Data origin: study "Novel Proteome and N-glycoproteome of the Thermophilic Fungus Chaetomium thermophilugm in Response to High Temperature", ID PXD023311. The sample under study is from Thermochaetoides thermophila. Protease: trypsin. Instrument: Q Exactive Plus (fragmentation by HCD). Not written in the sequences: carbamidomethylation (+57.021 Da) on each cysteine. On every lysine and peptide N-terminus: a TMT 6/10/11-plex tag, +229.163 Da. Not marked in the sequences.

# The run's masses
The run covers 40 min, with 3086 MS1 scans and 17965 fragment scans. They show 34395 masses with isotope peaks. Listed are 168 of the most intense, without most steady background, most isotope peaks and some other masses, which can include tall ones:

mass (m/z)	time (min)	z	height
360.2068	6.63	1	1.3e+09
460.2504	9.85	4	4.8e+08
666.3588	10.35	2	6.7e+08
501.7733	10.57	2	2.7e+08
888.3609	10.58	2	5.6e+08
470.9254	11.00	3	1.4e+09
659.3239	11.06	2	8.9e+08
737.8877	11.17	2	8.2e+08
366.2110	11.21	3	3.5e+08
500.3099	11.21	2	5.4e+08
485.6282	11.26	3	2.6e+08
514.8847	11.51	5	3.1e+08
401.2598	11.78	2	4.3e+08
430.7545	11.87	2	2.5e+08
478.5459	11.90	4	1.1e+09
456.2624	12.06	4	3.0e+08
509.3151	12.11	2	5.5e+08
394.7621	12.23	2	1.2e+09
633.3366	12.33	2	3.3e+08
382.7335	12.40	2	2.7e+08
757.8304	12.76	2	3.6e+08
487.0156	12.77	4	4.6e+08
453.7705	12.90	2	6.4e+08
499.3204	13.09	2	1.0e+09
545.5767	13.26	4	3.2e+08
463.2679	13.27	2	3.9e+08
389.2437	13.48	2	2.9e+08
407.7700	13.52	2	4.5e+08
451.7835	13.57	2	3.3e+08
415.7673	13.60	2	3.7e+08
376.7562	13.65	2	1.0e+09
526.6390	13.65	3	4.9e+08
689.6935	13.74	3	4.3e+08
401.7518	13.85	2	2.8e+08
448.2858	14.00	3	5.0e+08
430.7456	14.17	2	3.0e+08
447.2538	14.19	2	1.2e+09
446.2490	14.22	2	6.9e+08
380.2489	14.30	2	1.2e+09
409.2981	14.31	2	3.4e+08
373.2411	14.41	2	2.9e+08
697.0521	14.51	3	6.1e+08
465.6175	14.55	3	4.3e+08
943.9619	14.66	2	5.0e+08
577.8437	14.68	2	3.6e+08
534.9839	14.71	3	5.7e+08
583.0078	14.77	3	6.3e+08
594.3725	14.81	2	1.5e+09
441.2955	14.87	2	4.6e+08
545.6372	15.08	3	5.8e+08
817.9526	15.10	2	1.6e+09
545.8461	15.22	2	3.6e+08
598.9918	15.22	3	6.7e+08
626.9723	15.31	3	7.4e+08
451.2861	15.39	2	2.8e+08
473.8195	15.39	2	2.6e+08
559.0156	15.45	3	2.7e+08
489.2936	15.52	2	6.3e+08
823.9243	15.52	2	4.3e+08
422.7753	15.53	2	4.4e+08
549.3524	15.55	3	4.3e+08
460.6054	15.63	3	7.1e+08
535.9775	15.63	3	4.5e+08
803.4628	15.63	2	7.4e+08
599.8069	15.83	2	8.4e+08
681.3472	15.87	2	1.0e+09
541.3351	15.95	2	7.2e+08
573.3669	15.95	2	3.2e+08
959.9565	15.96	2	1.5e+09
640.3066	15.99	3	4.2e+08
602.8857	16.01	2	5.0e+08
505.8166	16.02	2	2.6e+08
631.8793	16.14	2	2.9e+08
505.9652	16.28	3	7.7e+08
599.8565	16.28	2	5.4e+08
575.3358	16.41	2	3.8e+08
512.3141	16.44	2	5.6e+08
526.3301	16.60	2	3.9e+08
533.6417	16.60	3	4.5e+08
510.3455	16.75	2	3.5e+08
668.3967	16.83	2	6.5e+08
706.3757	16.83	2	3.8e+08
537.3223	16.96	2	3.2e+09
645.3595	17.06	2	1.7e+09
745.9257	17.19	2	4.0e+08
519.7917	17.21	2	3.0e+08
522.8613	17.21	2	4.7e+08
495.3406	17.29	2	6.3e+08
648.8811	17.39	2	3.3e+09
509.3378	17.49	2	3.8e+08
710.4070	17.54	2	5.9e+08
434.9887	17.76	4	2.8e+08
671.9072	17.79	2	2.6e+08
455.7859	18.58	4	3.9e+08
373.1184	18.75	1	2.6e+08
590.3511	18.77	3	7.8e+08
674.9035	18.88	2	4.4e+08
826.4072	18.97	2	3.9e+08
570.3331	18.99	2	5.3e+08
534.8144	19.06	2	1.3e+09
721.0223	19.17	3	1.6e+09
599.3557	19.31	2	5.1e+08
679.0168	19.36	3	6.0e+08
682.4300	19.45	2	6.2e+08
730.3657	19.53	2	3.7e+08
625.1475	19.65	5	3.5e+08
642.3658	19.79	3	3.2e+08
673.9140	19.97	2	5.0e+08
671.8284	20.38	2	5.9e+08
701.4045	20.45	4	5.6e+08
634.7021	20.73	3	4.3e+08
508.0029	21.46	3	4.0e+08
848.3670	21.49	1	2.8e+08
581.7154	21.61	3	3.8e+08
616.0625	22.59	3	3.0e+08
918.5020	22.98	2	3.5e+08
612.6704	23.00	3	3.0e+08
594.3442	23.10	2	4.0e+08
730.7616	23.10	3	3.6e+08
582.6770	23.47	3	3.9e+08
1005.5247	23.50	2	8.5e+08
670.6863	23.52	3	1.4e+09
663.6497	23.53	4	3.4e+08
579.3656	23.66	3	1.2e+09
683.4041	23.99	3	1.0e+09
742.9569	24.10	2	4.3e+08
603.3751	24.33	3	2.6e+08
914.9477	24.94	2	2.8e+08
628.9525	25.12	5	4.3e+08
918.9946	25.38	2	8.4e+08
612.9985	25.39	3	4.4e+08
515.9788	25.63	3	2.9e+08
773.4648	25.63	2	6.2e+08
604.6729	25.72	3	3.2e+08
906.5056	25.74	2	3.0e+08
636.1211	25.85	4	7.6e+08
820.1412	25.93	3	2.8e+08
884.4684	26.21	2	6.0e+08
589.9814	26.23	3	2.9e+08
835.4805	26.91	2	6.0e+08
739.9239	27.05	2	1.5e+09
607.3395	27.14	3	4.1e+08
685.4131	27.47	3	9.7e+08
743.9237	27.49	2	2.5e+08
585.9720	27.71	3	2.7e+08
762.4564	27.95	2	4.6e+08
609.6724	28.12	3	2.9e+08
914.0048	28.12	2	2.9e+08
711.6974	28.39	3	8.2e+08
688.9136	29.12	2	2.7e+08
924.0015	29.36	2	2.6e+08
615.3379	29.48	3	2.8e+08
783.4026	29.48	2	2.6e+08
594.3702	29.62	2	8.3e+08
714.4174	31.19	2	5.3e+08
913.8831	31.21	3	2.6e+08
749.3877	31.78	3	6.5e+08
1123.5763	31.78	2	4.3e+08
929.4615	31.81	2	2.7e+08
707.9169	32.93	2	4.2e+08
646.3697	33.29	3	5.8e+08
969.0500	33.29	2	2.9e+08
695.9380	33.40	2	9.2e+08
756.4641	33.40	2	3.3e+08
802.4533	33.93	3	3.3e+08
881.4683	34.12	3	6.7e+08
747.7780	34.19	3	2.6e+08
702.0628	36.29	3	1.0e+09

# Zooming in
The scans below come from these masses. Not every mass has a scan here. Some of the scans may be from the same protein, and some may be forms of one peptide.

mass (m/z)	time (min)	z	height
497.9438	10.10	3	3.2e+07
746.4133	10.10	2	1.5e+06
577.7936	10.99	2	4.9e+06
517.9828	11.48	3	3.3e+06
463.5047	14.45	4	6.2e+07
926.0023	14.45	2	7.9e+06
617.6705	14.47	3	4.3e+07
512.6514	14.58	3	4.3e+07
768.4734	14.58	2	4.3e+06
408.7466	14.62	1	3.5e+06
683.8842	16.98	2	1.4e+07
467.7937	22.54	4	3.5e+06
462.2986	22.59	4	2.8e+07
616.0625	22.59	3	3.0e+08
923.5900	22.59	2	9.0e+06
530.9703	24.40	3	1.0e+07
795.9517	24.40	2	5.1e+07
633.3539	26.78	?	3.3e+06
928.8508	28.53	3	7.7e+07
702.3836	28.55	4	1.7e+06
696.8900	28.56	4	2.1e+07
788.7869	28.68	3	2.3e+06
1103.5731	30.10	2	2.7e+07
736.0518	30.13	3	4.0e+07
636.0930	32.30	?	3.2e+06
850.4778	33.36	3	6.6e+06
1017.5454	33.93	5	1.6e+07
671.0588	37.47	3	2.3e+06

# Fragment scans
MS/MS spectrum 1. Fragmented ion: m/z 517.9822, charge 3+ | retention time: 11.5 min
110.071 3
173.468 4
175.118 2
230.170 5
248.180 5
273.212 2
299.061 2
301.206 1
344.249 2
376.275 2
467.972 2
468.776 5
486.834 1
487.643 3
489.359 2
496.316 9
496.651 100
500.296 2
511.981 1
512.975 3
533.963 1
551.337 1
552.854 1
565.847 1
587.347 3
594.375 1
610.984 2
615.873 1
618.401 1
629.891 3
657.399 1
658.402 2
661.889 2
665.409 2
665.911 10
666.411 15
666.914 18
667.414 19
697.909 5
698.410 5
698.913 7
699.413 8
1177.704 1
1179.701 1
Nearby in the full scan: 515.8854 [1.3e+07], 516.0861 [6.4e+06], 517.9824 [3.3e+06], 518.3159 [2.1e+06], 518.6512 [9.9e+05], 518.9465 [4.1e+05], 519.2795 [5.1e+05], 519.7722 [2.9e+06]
What it could be: {"AM[+15.9949]KEELK": "strong, 90%"}
Annotation:
376.275,y1
489.359,y2
618.401,y3
552.854,y5++
301.206,b1
273.212,a1
496.651,precursor-CH4SO+++
511.981,precursor-H2O+++
230.170,whole tag

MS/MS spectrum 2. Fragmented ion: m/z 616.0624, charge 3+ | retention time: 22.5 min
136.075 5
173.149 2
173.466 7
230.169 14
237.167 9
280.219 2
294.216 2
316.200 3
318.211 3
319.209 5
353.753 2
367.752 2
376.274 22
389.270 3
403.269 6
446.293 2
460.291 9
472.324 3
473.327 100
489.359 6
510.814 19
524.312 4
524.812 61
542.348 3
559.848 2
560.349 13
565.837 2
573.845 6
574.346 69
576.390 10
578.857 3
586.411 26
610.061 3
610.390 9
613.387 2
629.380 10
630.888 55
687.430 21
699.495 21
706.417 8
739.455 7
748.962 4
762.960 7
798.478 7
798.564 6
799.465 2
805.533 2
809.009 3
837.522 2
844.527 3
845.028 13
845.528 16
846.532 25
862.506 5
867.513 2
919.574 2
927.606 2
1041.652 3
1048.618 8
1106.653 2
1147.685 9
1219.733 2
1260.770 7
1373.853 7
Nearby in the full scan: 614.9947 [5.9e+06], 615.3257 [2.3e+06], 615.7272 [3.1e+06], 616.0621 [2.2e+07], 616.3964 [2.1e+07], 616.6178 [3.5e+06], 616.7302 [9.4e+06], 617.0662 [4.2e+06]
What it could be: {"KFANEVILPK": "very strong, 99%"}
Annotation:
376.274,y1
473.327,y2
237.167,y2++
586.411,y3
699.495,y4
798.564,y5
927.606,y6
1041.652,y7
294.216,b1++
367.752,b2++
805.533,b3
403.269,b3++
919.574,b4
460.291,b4++
1048.618,b5
524.812,b5++
1147.685,b6
574.346,b6++
1260.770,b7
630.888,b7++
1373.853,b8
687.430,b8++
565.837,b6-NH3++
610.061,precursor-H2O+++
610.390,precursor-NH3+++
230.169,whole tag
Likely interfering peptide: IQAAADKTPGLAQYSIK/4 at m/z 616.37, with y2 489.359, b3 542.348, y3 576.390, b4 613.387, y4 739.455, y5 867.513

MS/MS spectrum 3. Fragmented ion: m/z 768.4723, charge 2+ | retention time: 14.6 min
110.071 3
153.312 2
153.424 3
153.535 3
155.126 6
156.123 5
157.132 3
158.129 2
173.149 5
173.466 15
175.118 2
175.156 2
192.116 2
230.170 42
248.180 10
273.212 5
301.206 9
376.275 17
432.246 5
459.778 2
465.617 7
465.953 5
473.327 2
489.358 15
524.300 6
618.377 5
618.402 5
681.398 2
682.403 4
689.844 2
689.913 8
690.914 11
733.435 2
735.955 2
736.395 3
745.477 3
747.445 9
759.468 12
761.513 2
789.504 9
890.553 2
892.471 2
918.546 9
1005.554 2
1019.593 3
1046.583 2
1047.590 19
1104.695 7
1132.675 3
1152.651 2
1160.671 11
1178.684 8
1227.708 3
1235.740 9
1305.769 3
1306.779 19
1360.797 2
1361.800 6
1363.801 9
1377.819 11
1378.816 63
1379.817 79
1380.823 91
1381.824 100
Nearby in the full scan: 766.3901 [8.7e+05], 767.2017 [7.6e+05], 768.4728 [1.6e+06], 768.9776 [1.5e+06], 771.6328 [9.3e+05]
Compared with scan 1, this peptide measures about 15.99 Da lighter. Recurring here: scan 1's b1, y1, y2 and y3.
What it could be: {"AMKEELK": "very strong, 99%"}
Annotation:
376.275,y1
489.358,y2
618.402,y3
747.445,y4
1104.695,y5
1235.740,y6
618.377,y6++
301.206,b1
432.246,b2
789.504,b3
918.546,b4
459.778,b4++
1047.590,b5
524.300,b5++
1160.671,b6
273.212,a1
761.513,a3
890.553,a4
1019.593,a5
1132.675,a6
759.468,precursor-H2O++
230.170,whole tag

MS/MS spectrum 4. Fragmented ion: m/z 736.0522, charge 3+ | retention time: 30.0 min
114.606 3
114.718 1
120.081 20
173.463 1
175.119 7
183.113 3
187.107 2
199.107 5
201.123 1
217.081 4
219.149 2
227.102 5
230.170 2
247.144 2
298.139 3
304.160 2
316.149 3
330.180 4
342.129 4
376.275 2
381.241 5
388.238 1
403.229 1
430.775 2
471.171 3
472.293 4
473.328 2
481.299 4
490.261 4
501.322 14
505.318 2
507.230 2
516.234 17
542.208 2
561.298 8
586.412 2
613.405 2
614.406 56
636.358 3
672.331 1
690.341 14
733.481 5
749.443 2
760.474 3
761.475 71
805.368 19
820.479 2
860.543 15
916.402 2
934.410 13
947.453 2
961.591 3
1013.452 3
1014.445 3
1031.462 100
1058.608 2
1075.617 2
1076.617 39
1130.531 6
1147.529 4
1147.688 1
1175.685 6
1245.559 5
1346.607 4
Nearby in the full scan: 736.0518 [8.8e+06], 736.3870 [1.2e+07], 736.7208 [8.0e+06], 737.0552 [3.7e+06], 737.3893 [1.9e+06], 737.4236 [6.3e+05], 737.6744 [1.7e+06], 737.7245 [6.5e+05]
What it could be: {"TGLLFVTDVPEDEASVER": "very strong, 99%"}
Annotation:
175.119,y1
304.160,y2
403.229,y3
490.261,y4
561.298,y5
690.341,y6
805.368,y7
934.410,y8
1031.462,y9
516.234,y9++
1130.531,y10
1245.559,y11
1346.607,y12
388.238,b2
501.322,b3
614.406,b4
761.475,b5
860.543,b6
961.591,b7
1076.617,b8
1175.685,b9
672.331,y6-H2O
916.402,y8-H2O
1013.452,y9-H2O
1014.445,y9-NH3
507.230,y9-H2O++
1058.608,b8-H2O
473.328,a3
586.412,a4
733.481,a5
1147.688,a9
183.113,internal VT-H2O
187.107,internal SV
199.107,internal PE-CO
201.123,internal VT
217.081,internal TD
219.149,internal FV-CO
227.102,internal PE
247.144,internal FV
298.139,internal VTD-H2O
316.149,internal VTD
342.129,internal PED
471.171,internal PEDE
542.208,internal PEDEA
120.081,immonium F
230.170,whole tag
Likely interfering peptide: AVTESDDAELQALMEK/3 at m/z 736.72, with y1 376.275, y2 505.318, y3 636.358, y4 749.443, y5 820.479, b7 947.453, b9 1147.529

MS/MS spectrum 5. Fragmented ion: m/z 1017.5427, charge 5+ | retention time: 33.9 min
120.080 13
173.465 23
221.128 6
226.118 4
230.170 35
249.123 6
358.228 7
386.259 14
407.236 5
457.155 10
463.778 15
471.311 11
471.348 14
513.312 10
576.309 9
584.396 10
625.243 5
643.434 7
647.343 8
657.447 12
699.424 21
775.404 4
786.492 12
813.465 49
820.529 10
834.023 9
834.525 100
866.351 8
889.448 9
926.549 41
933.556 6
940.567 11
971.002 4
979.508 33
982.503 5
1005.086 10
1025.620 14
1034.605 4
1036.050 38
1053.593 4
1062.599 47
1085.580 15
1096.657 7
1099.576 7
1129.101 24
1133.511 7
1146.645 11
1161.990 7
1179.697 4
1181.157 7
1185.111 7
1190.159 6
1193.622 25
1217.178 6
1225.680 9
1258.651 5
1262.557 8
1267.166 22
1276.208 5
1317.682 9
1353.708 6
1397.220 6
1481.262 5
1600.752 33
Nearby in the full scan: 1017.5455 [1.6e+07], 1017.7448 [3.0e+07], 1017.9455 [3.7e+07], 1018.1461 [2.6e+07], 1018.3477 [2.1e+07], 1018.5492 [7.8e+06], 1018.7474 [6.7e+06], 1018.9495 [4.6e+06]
What it could be: {"QLLDNLVATIKPDEDPASATFESVLKPQIEDENQASLSNR": "very strong, 99%"}
Annotation:
576.309,y5
647.343,y6
775.404,y7
889.448,y8
1133.511,y10
1262.557,y11
1600.752,y14
979.508,y15++
1036.050,y16++
1085.580,y17++
1129.101,y18++
1193.622,y19++
1267.166,y20++
1317.682,y21++
1258.651,y30+++
1353.708,y33+++
358.228,b1
471.311,b2
584.396,b3
699.424,b4
813.465,b5
926.549,b6
1025.620,b7
1096.657,b8
834.525,b11++
940.567,b13++
1005.086,b14++
1062.599,b15++
1146.645,b17++
1190.159,b18++
1225.680,b19++
1276.208,b20++
1161.990,b26+++
971.002,y15-NH3++
1185.111,y19-NH3++
1179.697,b9-H2O
1053.593,b15-H2O++
1181.157,b18-H2O++
221.128,internal TF-CO
226.118,internal PQ
249.123,internal TF
457.155,internal PDED
471.348,internal IK
625.243,internal PDEDPA
643.434,internal ATIK
657.447,internal SVLK
120.080,immonium F
230.170,whole tag

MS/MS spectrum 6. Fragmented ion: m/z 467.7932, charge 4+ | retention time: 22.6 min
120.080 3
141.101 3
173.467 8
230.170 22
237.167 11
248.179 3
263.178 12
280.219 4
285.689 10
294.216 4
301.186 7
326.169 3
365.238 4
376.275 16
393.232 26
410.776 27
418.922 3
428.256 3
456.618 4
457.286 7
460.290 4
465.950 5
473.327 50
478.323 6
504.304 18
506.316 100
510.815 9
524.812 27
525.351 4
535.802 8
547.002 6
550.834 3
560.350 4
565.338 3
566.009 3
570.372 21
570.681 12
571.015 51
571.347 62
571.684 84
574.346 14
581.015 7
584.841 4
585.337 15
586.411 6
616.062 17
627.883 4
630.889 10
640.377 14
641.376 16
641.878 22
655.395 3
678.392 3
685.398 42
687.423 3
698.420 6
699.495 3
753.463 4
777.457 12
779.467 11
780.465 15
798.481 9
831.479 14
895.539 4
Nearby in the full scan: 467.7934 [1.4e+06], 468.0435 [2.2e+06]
Against scan 2, the neutral mass is about 21.98 Da heavier. Shared peaks include that scan's b1++, b4++, y1, y2, y2++, y3 and y4. Shifted by that mass, divided by the ion's charge: scan 2's b5++ to 535.802, b6++ to 585.337, b7++ to 641.878, b8++ to 698.420.
What it could be: {"KFANEVILPK, carrying a sodium ion in place of a proton (+21.982 Da) at an undetermined site": "strong, 90%"}
Annotation:
376.275,y1
473.327,y2
237.167,y2++
586.411,y3
699.495,y4
641.376,y9++
294.216,b1++
460.290,b4++
535.802,b5++
585.337,b6++
641.878,b7++
698.420,b8++
120.080,immonium F
230.170,whole tag

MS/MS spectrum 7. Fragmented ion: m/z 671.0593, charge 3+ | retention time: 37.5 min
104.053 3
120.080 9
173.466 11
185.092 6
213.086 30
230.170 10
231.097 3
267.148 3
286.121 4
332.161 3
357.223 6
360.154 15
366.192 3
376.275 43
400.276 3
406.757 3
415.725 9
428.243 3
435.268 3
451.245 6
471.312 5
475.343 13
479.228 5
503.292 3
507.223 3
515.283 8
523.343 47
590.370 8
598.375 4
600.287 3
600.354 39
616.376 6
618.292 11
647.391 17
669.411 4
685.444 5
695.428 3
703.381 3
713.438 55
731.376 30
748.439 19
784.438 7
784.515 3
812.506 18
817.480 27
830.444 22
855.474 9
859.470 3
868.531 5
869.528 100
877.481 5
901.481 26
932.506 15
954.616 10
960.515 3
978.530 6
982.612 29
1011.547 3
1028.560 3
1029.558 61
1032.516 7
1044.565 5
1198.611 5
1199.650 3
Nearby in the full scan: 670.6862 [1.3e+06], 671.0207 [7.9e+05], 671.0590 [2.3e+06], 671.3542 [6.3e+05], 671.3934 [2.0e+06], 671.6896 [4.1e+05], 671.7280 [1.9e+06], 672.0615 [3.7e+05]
What it could be: {"GLAELVGLPDFFFK": "very strong, 99%"}
Annotation:
376.275,y1
523.343,y2
817.480,y4
932.506,y5
1029.558,y6
515.283,y6++
400.276,b2
471.312,b3
600.354,b4
713.438,b5
812.506,b6
869.528,b7
982.612,b8
1011.547,y6-H2O
695.428,b5-H2O
685.444,a5
784.515,a6
954.616,a8
185.092,internal PD-CO
213.086,internal PD
360.154,internal PDF
507.223,internal PDFF
120.080,immonium F
230.170,whole tag
Likely interfering peptide: DDGTIVAMTETGDVK/3 at m/z 670.69, with y2 475.343, y3 590.370, b4 618.292, y4 647.391, b5 731.376, y5 748.439, b6 830.444, y6 877.481, b7 901.481, y7 978.530, b8 1032.516

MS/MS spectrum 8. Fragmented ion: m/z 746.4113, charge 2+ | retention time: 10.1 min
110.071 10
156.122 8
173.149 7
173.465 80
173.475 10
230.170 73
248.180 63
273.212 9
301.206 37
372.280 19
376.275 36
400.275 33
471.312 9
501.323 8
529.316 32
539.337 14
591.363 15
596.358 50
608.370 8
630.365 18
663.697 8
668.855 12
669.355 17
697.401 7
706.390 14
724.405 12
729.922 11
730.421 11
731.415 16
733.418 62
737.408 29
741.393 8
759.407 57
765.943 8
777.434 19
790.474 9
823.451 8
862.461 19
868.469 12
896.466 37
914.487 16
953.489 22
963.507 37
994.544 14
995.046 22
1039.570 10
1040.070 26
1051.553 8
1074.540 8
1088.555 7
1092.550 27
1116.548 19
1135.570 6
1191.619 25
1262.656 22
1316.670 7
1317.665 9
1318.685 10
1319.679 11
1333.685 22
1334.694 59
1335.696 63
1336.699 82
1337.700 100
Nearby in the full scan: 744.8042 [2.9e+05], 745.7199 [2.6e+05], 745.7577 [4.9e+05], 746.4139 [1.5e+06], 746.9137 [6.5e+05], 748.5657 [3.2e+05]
What it could be: {"AVETEHGYK": "very strong, 99%"}
Annotation:
376.275,y1
539.337,y2
596.358,y3
733.418,y4
862.461,y5
963.507,y6
1092.550,y7
1191.619,y8
301.206,b1
400.275,b2
529.316,b3
630.365,b4
759.407,b5
896.466,b6
953.489,b7
1116.548,b8
1074.540,y7-H2O
741.393,b5-H2O
273.212,a1
372.280,a2
501.323,a3
731.415,a5
868.469,a6
1088.555,a8
737.408,precursor-H2O++
110.071,immonium H
230.170,whole tag

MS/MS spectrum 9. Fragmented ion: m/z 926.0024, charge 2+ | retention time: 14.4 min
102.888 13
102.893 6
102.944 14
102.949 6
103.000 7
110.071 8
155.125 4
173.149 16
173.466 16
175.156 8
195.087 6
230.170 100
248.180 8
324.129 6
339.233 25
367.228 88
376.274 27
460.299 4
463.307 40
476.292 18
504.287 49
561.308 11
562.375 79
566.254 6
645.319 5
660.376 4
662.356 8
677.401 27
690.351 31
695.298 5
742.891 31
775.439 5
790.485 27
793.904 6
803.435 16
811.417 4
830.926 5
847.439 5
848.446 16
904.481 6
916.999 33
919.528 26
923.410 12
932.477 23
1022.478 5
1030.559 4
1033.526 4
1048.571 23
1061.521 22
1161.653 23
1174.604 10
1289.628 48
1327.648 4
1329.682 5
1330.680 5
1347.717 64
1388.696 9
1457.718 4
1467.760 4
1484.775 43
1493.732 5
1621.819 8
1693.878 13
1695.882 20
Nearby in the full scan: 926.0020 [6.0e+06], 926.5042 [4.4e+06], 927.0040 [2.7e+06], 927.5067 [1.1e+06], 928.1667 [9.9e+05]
What it could be: {"HHGELEELDVSK": "very strong, 99%"}
Annotation:
376.274,y1
463.307,y2
562.375,y3
677.401,y4
790.485,y5
919.528,y6
1048.571,y7
1161.653,y8
1347.717,y10
1484.775,y11
742.891,y11++
367.228,b1
504.287,b2
561.308,b3
690.351,b4
803.435,b5
932.477,b6
1061.521,b7
1174.604,b8
1289.628,b9
645.319,b9++
1388.696,b10
660.376,y4-NH3
1030.559,y7-H2O
1330.680,y10-NH3
1467.760,y11-NH3
1457.718,b11-H2O
339.233,a1
476.292,a2
662.356,a4
775.439,a5
904.481,a6
1033.526,a7
916.999,precursor-H2O++
195.087,internal HG
324.129,internal HGE
110.071,immonium H
230.170,whole tag

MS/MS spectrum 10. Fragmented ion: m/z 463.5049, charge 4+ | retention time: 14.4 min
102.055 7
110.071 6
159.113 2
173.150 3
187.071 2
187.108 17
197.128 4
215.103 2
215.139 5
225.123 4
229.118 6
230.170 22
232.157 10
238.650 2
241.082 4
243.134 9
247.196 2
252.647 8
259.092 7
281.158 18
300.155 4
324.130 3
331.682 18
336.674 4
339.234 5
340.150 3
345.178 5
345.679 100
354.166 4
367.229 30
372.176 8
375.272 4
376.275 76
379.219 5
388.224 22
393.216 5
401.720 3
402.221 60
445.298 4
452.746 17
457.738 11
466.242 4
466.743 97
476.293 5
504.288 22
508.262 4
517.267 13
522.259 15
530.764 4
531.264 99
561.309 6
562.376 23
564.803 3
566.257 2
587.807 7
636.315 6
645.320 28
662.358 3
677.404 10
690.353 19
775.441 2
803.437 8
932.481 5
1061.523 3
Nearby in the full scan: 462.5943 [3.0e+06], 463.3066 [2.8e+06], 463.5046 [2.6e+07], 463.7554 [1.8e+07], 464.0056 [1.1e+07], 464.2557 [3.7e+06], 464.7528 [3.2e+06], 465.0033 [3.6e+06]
Same neutral mass as scan 9, at another charge and at about the same time. The peaks in common include that scan's b4, b5, b6, b7, b9++, y1, y3 and y4.
What it could be: {"HHGELEELDVSK": "very strong, 99%"}
Annotation:
376.275,y1
232.157,y2++
562.376,y3
677.404,y4
367.229,b1
504.288,b2
252.647,b2++
561.309,b3
281.158,b3++
690.353,b4
345.679,b4++
803.437,b5
402.221,b5++
932.481,b6
466.743,b6++
1061.523,b7
531.264,b7++
587.807,b8++
645.320,b9++
445.298,y2-H2O
336.674,b4-H2O++
393.216,b5-H2O++
457.738,b6-H2O++
522.259,b7-H2O++
636.315,b9-H2O++
339.234,a1
476.293,a2
662.358,a4
775.441,a5
159.113,internal VS-CO
187.071,internal GE
187.108,internal VS
215.103,internal DV
215.139,internal EL-CO
225.123,internal EL-H2O
229.118,internal LD
241.082,internal EE-H2O
243.134,internal EL
259.092,internal EE
300.155,internal GEL
324.130,internal HGE
354.166,internal ELE-H2O
372.176,internal ELE
102.055,immonium E
110.071,immonium H
230.170,whole tag

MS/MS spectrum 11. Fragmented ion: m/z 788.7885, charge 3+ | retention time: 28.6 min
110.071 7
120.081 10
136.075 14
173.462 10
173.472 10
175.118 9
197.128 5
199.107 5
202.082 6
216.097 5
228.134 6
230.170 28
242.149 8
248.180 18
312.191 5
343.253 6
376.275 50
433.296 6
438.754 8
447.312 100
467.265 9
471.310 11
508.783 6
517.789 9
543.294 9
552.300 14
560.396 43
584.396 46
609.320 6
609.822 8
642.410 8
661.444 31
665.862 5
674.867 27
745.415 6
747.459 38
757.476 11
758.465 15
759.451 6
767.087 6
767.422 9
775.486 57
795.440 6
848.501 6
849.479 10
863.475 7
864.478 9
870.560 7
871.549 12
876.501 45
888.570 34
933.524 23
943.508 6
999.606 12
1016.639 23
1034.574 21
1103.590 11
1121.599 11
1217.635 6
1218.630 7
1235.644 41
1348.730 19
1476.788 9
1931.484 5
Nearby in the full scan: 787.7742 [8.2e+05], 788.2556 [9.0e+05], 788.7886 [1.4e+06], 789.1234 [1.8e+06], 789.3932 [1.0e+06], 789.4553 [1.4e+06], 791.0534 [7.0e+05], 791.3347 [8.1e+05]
What it could be: {"IGAIYEGTSNIQLNTIAK": "very strong, 99%"}
Annotation:
376.275,y1
447.312,y2
560.396,y3
661.444,y4
775.486,y5
888.570,y6
343.253,b1
471.310,b3
584.396,b4
747.459,b5
876.501,b6
933.524,b7
1034.574,b8
1121.599,b9
1235.644,b10
1348.730,b11
1476.788,b12
757.476,y5-H2O
758.465,y5-NH3
870.560,y6-H2O
871.549,y6-NH3
999.606,y7-NH3
1103.590,b9-H2O
1217.635,b10-H2O
848.501,a6
202.082,internal SN
216.097,internal NT
228.134,internal NI
242.149,internal IQ
136.075,immonium Y
230.170,whole tag
1218.630,b10-H2O 13C

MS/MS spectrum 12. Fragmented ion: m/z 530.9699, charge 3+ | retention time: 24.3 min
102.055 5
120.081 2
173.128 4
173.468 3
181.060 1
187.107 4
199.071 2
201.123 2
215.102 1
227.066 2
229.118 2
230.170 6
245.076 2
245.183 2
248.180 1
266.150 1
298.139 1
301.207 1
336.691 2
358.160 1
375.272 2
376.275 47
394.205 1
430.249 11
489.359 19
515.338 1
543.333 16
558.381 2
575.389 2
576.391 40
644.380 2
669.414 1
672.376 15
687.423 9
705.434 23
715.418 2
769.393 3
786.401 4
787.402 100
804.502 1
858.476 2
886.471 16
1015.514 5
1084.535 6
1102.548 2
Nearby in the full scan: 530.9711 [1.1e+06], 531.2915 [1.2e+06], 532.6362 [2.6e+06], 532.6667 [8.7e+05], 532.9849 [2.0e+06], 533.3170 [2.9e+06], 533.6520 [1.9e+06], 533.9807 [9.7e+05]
What it could be: {"AELEDVESLK": "very strong, 99%"}
Annotation:
376.275,y1
489.359,y2
245.183,y2++
576.391,y3
705.434,y4
804.502,y5
301.207,b1
430.249,b2
543.333,b3
672.376,b4
787.402,b5
886.471,b6
1015.514,b7
1102.548,b8
558.381,y3-H2O
687.423,y4-H2O
769.393,b5-H2O
1084.535,b8-H2O
515.338,a3
644.380,a4
858.476,a6
173.128,internal SL-CO
187.107,internal DV-CO
201.123,internal SL
215.102,internal DV
227.066,internal ED-H2O
229.118,internal VE
245.076,internal ED
358.160,internal LED
102.055,immonium E
230.170,whole tag

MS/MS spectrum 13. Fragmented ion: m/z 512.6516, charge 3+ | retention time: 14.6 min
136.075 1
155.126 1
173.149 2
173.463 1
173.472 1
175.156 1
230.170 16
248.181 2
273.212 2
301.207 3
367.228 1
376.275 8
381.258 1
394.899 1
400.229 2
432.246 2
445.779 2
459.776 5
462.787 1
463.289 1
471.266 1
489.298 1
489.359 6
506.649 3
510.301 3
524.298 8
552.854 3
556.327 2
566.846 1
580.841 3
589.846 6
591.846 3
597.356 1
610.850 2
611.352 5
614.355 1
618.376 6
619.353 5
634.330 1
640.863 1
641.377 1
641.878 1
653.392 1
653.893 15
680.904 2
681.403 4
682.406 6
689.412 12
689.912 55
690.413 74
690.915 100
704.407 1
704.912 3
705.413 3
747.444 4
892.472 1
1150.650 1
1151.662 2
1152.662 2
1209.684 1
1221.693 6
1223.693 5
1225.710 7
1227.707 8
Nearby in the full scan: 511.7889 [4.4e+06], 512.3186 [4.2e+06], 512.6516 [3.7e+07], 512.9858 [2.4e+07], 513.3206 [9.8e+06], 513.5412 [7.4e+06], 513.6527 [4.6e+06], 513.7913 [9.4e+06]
The same neutral mass as scan 3, at another charge and at about the same time. Shared peaks include that scan's b1, b2, b4++, b5++, y1, y2, y4 and y6++.
What it could be: {"AMKEELK": "strong, 90%"}
Annotation:
376.275,y1
489.359,y2
747.444,y4
552.854,y5++
618.376,y6++
301.207,b1
432.246,b2
459.776,b4++
524.298,b5++
580.841,b6++
273.212,a1
506.649,precursor-H2O+++
230.170,whole tag

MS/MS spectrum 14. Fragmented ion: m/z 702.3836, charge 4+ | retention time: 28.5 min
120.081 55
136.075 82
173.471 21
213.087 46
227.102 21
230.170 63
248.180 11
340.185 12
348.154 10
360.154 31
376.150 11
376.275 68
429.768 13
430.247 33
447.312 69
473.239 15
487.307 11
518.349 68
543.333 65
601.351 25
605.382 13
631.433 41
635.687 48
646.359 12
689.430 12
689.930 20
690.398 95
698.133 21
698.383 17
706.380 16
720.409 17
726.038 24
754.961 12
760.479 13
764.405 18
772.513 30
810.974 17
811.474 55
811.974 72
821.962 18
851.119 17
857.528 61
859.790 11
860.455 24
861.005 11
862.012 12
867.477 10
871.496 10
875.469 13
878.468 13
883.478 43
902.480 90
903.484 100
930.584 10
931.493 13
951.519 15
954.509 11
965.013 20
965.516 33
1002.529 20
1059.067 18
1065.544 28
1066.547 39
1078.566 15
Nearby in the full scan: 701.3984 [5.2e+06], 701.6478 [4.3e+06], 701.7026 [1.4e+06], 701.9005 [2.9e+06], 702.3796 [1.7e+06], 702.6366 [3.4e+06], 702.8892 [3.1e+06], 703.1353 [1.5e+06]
What it could be: {"AEIFPDYVNEKYPELAAK plus a sodium ion in place of a proton (+21.982 Da), site not determined": "strong, 90%"}
Annotation:
376.275,y1
447.312,y2
518.349,y3
631.433,y4
760.479,y5
857.528,y6
689.430,y8++
821.962,y10++
871.496,y11++
635.687,y12+++
1059.067,y14++
706.380,y14+++
430.247,b2
543.333,b3
690.398,b4
902.480,b6
1065.544,b7
698.133,precursor-NH3++++
213.087,internal PD
227.102,internal PE
340.185,internal PEL
360.154,internal FPD
376.150,internal PDY
473.239,internal IFPD
120.081,immonium F
136.075,immonium Y
230.170,whole tag
689.930,y8++ 13C
698.383,precursor-NH3++++ 13C
903.484,b6 13C

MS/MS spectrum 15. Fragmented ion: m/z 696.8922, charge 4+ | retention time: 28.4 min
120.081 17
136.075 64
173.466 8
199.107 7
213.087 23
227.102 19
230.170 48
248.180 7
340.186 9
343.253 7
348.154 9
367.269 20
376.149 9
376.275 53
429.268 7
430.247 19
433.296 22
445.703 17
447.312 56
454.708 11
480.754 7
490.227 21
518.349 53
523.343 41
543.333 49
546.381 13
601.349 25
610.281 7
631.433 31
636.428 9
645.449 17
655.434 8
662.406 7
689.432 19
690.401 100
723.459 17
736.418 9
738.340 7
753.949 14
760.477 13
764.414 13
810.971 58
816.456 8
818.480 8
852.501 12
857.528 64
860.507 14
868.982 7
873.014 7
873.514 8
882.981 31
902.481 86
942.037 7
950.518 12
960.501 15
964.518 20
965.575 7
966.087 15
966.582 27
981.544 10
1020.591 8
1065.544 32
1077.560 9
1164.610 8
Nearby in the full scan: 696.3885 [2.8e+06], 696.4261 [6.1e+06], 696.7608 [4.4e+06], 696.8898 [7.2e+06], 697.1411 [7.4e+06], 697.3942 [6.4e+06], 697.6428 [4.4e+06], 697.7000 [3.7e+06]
Relative to scan 14, this peptide measures about 21.97 Da lighter. Recurring here: scan 14's b7, y1, y2, y3, y4, y5, y6 and y8++. Shifted by that mass, divided by the ion's charge: scan 14's y10++ to 810.971, y11++ to 860.507.
What it could be: {"AEIFPDYVNEKYPELAAK": "very strong, 99%"}
Annotation:
376.275,y1
447.312,y2
518.349,y3
631.433,y4
760.477,y5
857.528,y6
429.268,y6++
1020.591,y7
689.432,y8++
753.949,y9++
810.971,y10++
860.507,y11++
942.037,y12++
430.247,b2
543.333,b3
690.401,b4
902.481,b6
1065.544,b7
1164.610,b8
882.981,b11++
964.518,b12++
1077.560,b14++
662.406,a4
199.107,internal PE-CO
213.087,internal PD
227.102,internal PE
340.186,internal PEL
376.149,internal PDY
601.349,internal NEK
764.414,internal NEKY
120.081,immonium F
136.075,immonium Y
230.170,whole tag

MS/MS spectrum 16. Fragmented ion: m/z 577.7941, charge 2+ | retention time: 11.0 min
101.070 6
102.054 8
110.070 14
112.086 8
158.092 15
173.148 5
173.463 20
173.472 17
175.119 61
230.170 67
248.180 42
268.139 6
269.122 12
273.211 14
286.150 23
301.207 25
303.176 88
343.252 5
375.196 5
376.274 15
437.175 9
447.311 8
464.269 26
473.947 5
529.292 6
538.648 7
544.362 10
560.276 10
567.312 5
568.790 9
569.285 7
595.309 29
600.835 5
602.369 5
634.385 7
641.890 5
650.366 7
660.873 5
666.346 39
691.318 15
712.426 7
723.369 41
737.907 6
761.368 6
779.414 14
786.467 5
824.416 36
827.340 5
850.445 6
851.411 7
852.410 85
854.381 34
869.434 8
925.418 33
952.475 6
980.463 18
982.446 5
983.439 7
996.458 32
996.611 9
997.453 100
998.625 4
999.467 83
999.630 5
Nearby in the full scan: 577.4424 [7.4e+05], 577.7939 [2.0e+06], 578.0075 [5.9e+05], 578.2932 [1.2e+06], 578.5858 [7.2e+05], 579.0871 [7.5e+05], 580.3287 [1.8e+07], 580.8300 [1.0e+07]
What it could be: {"AYMAGEQR": "very strong, 99%"}
Annotation:
175.119,y1
303.176,y2
560.276,y5
691.318,y6
854.381,y7
301.207,b1
464.269,b2
595.309,b3
666.346,b4
723.369,b5
852.410,b6
980.463,b7
158.092,y1-NH3
286.150,y2-NH3
273.211,a1
567.312,a3
824.416,a6
952.475,a7
568.790,precursor-H2O++
569.285,precursor-NH3++
101.070,immonium Q
102.054,immonium E
112.086,immonium R-NH3
230.170,whole tag
Likely interfering peptide: YVSAEAER/2 at m/z 577.31, with y3 375.196, b4 650.366, b5 779.414, b6 850.445

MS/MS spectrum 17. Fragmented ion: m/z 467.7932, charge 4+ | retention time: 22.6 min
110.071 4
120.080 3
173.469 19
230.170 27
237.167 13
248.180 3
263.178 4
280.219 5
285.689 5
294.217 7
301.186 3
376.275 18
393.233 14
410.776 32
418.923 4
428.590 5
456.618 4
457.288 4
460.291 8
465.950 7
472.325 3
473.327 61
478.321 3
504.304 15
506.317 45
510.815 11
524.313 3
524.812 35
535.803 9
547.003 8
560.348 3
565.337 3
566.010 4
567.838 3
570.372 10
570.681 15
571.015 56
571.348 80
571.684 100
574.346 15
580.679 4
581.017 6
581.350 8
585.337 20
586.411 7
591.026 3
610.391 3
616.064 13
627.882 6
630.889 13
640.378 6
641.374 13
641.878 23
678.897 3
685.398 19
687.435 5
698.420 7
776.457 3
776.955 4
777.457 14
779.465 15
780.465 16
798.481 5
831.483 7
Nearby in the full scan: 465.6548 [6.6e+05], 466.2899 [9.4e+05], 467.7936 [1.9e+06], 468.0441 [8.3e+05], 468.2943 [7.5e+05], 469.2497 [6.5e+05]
The same precursor as scan 6 and at about the same time. Shared peaks include that scan's b6++, b7++, b8++, y1, y2, y2++, y3 and y9++.
What it could be: {"KFANEVILPK with a sodium ion in place of a proton (+21.982 Da); the site is not settled": "strong, 90%"}
Annotation:
376.275,y1
473.327,y2
237.167,y2++
586.411,y3
567.838,y8++
641.374,y9++
294.217,b1++
460.291,b4++
535.803,b5++
585.337,b6++
641.878,b7++
698.420,b8++
120.080,immonium F
230.170,whole tag

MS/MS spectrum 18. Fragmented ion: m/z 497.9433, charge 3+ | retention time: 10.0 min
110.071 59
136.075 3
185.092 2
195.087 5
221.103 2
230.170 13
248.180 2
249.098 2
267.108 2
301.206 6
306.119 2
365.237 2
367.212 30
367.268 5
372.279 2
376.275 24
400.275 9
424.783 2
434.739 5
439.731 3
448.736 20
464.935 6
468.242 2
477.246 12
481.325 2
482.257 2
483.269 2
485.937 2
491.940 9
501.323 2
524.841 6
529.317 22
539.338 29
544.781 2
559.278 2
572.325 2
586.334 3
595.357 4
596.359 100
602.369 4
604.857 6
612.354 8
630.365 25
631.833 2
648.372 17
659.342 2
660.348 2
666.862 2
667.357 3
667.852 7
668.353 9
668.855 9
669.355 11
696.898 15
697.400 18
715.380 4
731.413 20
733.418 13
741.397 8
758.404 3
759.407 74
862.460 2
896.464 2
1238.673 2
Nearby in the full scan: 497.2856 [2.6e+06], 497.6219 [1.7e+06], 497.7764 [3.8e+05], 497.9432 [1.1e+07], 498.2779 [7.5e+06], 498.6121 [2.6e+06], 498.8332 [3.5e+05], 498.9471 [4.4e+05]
Same neutral mass as scan 8, at another charge and at about the same time. Recurring here: scan 8's b4, b5, b6, y1, y2, y3, y4 and y5.
What it could be: {"AVETEHGYK": "very strong, 99%"}
Annotation:
376.275,y1
539.338,y2
596.359,y3
733.418,y4
367.212,y4++
862.460,y5
482.257,y6++
301.206,b1
400.275,b2
529.317,b3
630.365,b4
759.407,b5
896.464,b6
448.736,b6++
477.246,b7++
612.354,b4-H2O
741.397,b5-H2O
439.731,b6-H2O++
468.242,b7-H2O++
372.279,a2
501.323,a3
602.369,a4
731.413,a5
491.940,precursor-H2O+++
195.087,internal HG
249.098,internal EH-H2O
267.108,internal EH
110.071,immonium H
136.075,immonium Y
230.170,whole tag

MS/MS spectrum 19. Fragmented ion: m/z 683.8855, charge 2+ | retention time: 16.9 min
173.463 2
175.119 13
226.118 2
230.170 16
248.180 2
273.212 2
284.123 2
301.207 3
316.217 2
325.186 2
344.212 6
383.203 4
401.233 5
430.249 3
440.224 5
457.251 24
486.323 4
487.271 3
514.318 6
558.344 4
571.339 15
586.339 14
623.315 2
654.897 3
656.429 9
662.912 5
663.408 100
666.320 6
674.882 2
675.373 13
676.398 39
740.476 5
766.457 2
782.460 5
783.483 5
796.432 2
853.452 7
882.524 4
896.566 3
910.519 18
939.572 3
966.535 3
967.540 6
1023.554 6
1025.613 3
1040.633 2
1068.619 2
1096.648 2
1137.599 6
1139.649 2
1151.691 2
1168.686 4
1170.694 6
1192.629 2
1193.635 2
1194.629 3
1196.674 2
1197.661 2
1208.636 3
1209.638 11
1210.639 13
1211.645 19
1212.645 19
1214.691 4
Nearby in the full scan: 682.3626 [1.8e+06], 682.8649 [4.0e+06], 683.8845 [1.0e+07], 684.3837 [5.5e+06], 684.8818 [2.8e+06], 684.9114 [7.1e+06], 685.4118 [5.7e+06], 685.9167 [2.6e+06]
What it could be: {"NGLGLPEGPQR": "very strong, 99%"}
Annotation:
175.119,y1
457.251,y4
796.432,y7
853.452,y8
966.535,y9
1023.554,y10
344.212,b1
401.233,b2
514.318,b3
571.339,b4
910.519,b7
967.540,b8
383.203,y3-NH3
440.224,y4-NH3
666.320,y6-NH3
316.217,a1
486.323,a3
882.524,a7
674.882,precursor-H2O++
675.373,precursor-NH3++
284.123,internal PEG
230.170,whole tag

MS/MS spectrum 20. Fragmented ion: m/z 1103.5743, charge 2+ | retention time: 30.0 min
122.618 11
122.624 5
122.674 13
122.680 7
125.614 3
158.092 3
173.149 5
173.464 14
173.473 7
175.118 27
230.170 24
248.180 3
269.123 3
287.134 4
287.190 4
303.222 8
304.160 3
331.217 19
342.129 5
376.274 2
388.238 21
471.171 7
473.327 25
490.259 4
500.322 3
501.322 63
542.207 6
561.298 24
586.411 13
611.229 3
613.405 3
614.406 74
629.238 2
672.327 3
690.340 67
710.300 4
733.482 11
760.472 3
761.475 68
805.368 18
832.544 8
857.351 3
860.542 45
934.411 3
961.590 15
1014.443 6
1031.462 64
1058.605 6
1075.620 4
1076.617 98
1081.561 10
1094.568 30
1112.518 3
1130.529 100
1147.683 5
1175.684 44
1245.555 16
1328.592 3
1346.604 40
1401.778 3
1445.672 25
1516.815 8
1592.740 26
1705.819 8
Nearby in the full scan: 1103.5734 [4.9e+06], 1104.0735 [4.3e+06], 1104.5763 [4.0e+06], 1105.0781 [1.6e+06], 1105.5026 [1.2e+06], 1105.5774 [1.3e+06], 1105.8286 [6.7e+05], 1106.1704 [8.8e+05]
The same neutral mass as scan 4, at another charge and at about the same time. The peaks in common include scan 4's y5, y6, y7, y8, y9, y10, y11 and y12.
What it could be: {"TGLLFVTDVPEDEASVER": "very strong, 99%"}
Annotation:
175.118,y1
304.160,y2
490.259,y4
561.298,y5
690.340,y6
805.368,y7
934.411,y8
1031.462,y9
1130.529,y10
1245.555,y11
1346.604,y12
1445.672,y13
1592.740,y14
1705.819,y15
331.217,b1
388.238,b2
501.322,b3
614.406,b4
761.475,b5
860.542,b6
961.590,b7
1076.617,b8
1175.684,b9
1401.778,b11
1516.815,b12
158.092,y1-NH3
287.134,y2-NH3
672.327,y6-H2O
1014.443,y9-NH3
1112.518,y10-H2O
1328.592,y12-H2O
1058.605,b8-H2O
303.222,a1
473.327,a3
586.411,a4
733.482,a5
832.544,a6
1147.683,a9
1094.568,precursor-H2O++
342.129,internal PED
471.171,internal PEDE
542.207,internal PEDEA
629.238,internal PEDEAS
230.170,whole tag

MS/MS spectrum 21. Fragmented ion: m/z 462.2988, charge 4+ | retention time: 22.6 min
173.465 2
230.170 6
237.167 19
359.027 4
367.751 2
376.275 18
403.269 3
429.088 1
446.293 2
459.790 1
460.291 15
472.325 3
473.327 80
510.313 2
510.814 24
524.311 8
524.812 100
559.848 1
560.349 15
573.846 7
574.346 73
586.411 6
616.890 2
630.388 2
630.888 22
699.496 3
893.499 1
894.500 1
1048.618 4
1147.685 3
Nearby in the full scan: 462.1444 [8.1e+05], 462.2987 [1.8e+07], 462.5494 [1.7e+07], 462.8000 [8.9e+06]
Same neutral mass as scan 2, in a different charge state and at about the same time. Recurring here: that scan's b6, b6++, b7++, y1, y2, y2++, y3 and y4.
What it could be: {"KFANEVILPK": "very strong, 99%"}
Annotation:
376.275,y1
473.327,y2
237.167,y2++
586.411,y3
699.496,y4
367.751,b2++
403.269,b3++
460.291,b4++
1048.618,b5
524.812,b5++
1147.685,b6
574.346,b6++
630.888,b7++
230.170,whole tag

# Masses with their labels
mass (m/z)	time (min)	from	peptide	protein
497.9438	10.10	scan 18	AVETEHGYK	Short/branched chain specific acyl-CoA dehydrogenase, mitochondrial (G0S7P9)
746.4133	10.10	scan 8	AVETEHGYK	Short/branched chain specific acyl-CoA dehydrogenase, mitochondrial (G0S7P9)
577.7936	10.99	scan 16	AYMAGEQR	NmrA-like domain-containing protein (G0SFV9)
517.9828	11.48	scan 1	AM[+15.9949]KEELK	Gamma-butyrobetaine hydroxylase-like protein (G0S378)
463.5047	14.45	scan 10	HHGELEELDVSK	Metalloendopeptidase-like protein (G0S7K9)
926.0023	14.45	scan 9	HHGELEELDVSK	Metalloendopeptidase-like protein (G0S7K9)
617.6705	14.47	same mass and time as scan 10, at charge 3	HHGELEELDVSK	Metalloendopeptidase-like protein (G0S7K9)
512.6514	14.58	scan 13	AMKEELK	Gamma-butyrobetaine hydroxylase-like protein (G0S378)
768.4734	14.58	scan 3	AMKEELK	Gamma-butyrobetaine hydroxylase-like protein (G0S378)
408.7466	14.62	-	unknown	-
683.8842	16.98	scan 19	NGLGLPEGPQR	Metalloendopeptidase-like protein (G0S7K9)
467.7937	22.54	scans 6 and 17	KFANEVILPK and a sodium ion in place of a proton (+21.982 Da), position not fixed by the fragments	Short/branched chain specific acyl-CoA dehydrogenase, mitochondrial (G0S7P9)
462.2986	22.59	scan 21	KFANEVILPK	Short/branched chain specific acyl-CoA dehydrogenase, mitochondrial (G0S7P9)
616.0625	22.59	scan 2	KFANEVILPK	Short/branched chain specific acyl-CoA dehydrogenase, mitochondrial (G0S7P9)
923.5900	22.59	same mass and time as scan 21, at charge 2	KFANEVILPK	Short/branched chain specific acyl-CoA dehydrogenase, mitochondrial (G0S7P9)
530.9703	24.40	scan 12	AELEDVESLK	NmrA-like domain-containing protein (G0SFV9)
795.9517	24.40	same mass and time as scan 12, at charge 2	AELEDVESLK	NmrA-like domain-containing protein (G0SFV9)
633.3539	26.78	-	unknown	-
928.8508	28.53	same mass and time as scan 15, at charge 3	AEIFPDYVNEKYPELAAK	NmrA-like domain-containing protein (G0SFV9)
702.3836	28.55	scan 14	AEIFPDYVNEKYPELAAK, carrying a sodium ion in place of a proton (+21.982 Da) at an undetermined site	NmrA-like domain-containing protein (G0SFV9)
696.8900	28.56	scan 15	AEIFPDYVNEKYPELAAK	NmrA-like domain-containing protein (G0SFV9)
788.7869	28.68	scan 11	IGAIYEGTSNIQLNTIAK	Short/branched chain specific acyl-CoA dehydrogenase, mitochondrial (G0S7P9)
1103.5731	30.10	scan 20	TGLLFVTDVPEDEASVER	Gamma-butyrobetaine hydroxylase-like protein (G0S378)
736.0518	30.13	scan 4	TGLLFVTDVPEDEASVER	Gamma-butyrobetaine hydroxylase-like protein (G0S378)
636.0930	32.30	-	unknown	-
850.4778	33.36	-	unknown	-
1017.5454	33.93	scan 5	QLLDNLVATIKPDEDPASATFESVLKPQIEDENQASLSNR	Metalloendopeptidase-like protein (G0S7K9)
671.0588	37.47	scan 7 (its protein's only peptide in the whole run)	GLAELVGLPDFFFK	UDENN FLCN/SMCR8-type domain-containing protein (G0S274) (rests on one peptide)

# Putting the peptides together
- Scans 1, 3, 4, 13 and 20: 2 peptides of Gamma-butyrobetaine hydroxylase-like protein (CTHT_0019990, G0S378, Chaetomium thermophilum). These scans cover residues 302-319 and 588-594 of its 617 residues.
- Scans 2, 6, 8, 11, 17, 18 and 21: 3 peptides of Short/branched chain specific acyl-CoA dehydrogenase, mitochondrial (CTHT_0037110, G0S7P9, Chaetomium thermophilum). These scans cover residues 71-80, 193-201 and 411-428 of its 436 residues.
- Scans 5, 9, 10 and 19: 3 peptides of Metalloendopeptidase-like protein (CTHT_0036690, G0S7K9, Chaetomium thermophilum). These scans cover residues 34-73, 165-175 and 600-611 of its 722 residues.
- Scans 12, 14, 15 and 16: 3 peptides of NmrA-like domain-containing protein (CTHT_0072310, G0SFV9, Chaetomium thermophilum). These scans cover residues 63-72, 164-181 and 253-260 of its 356 residues.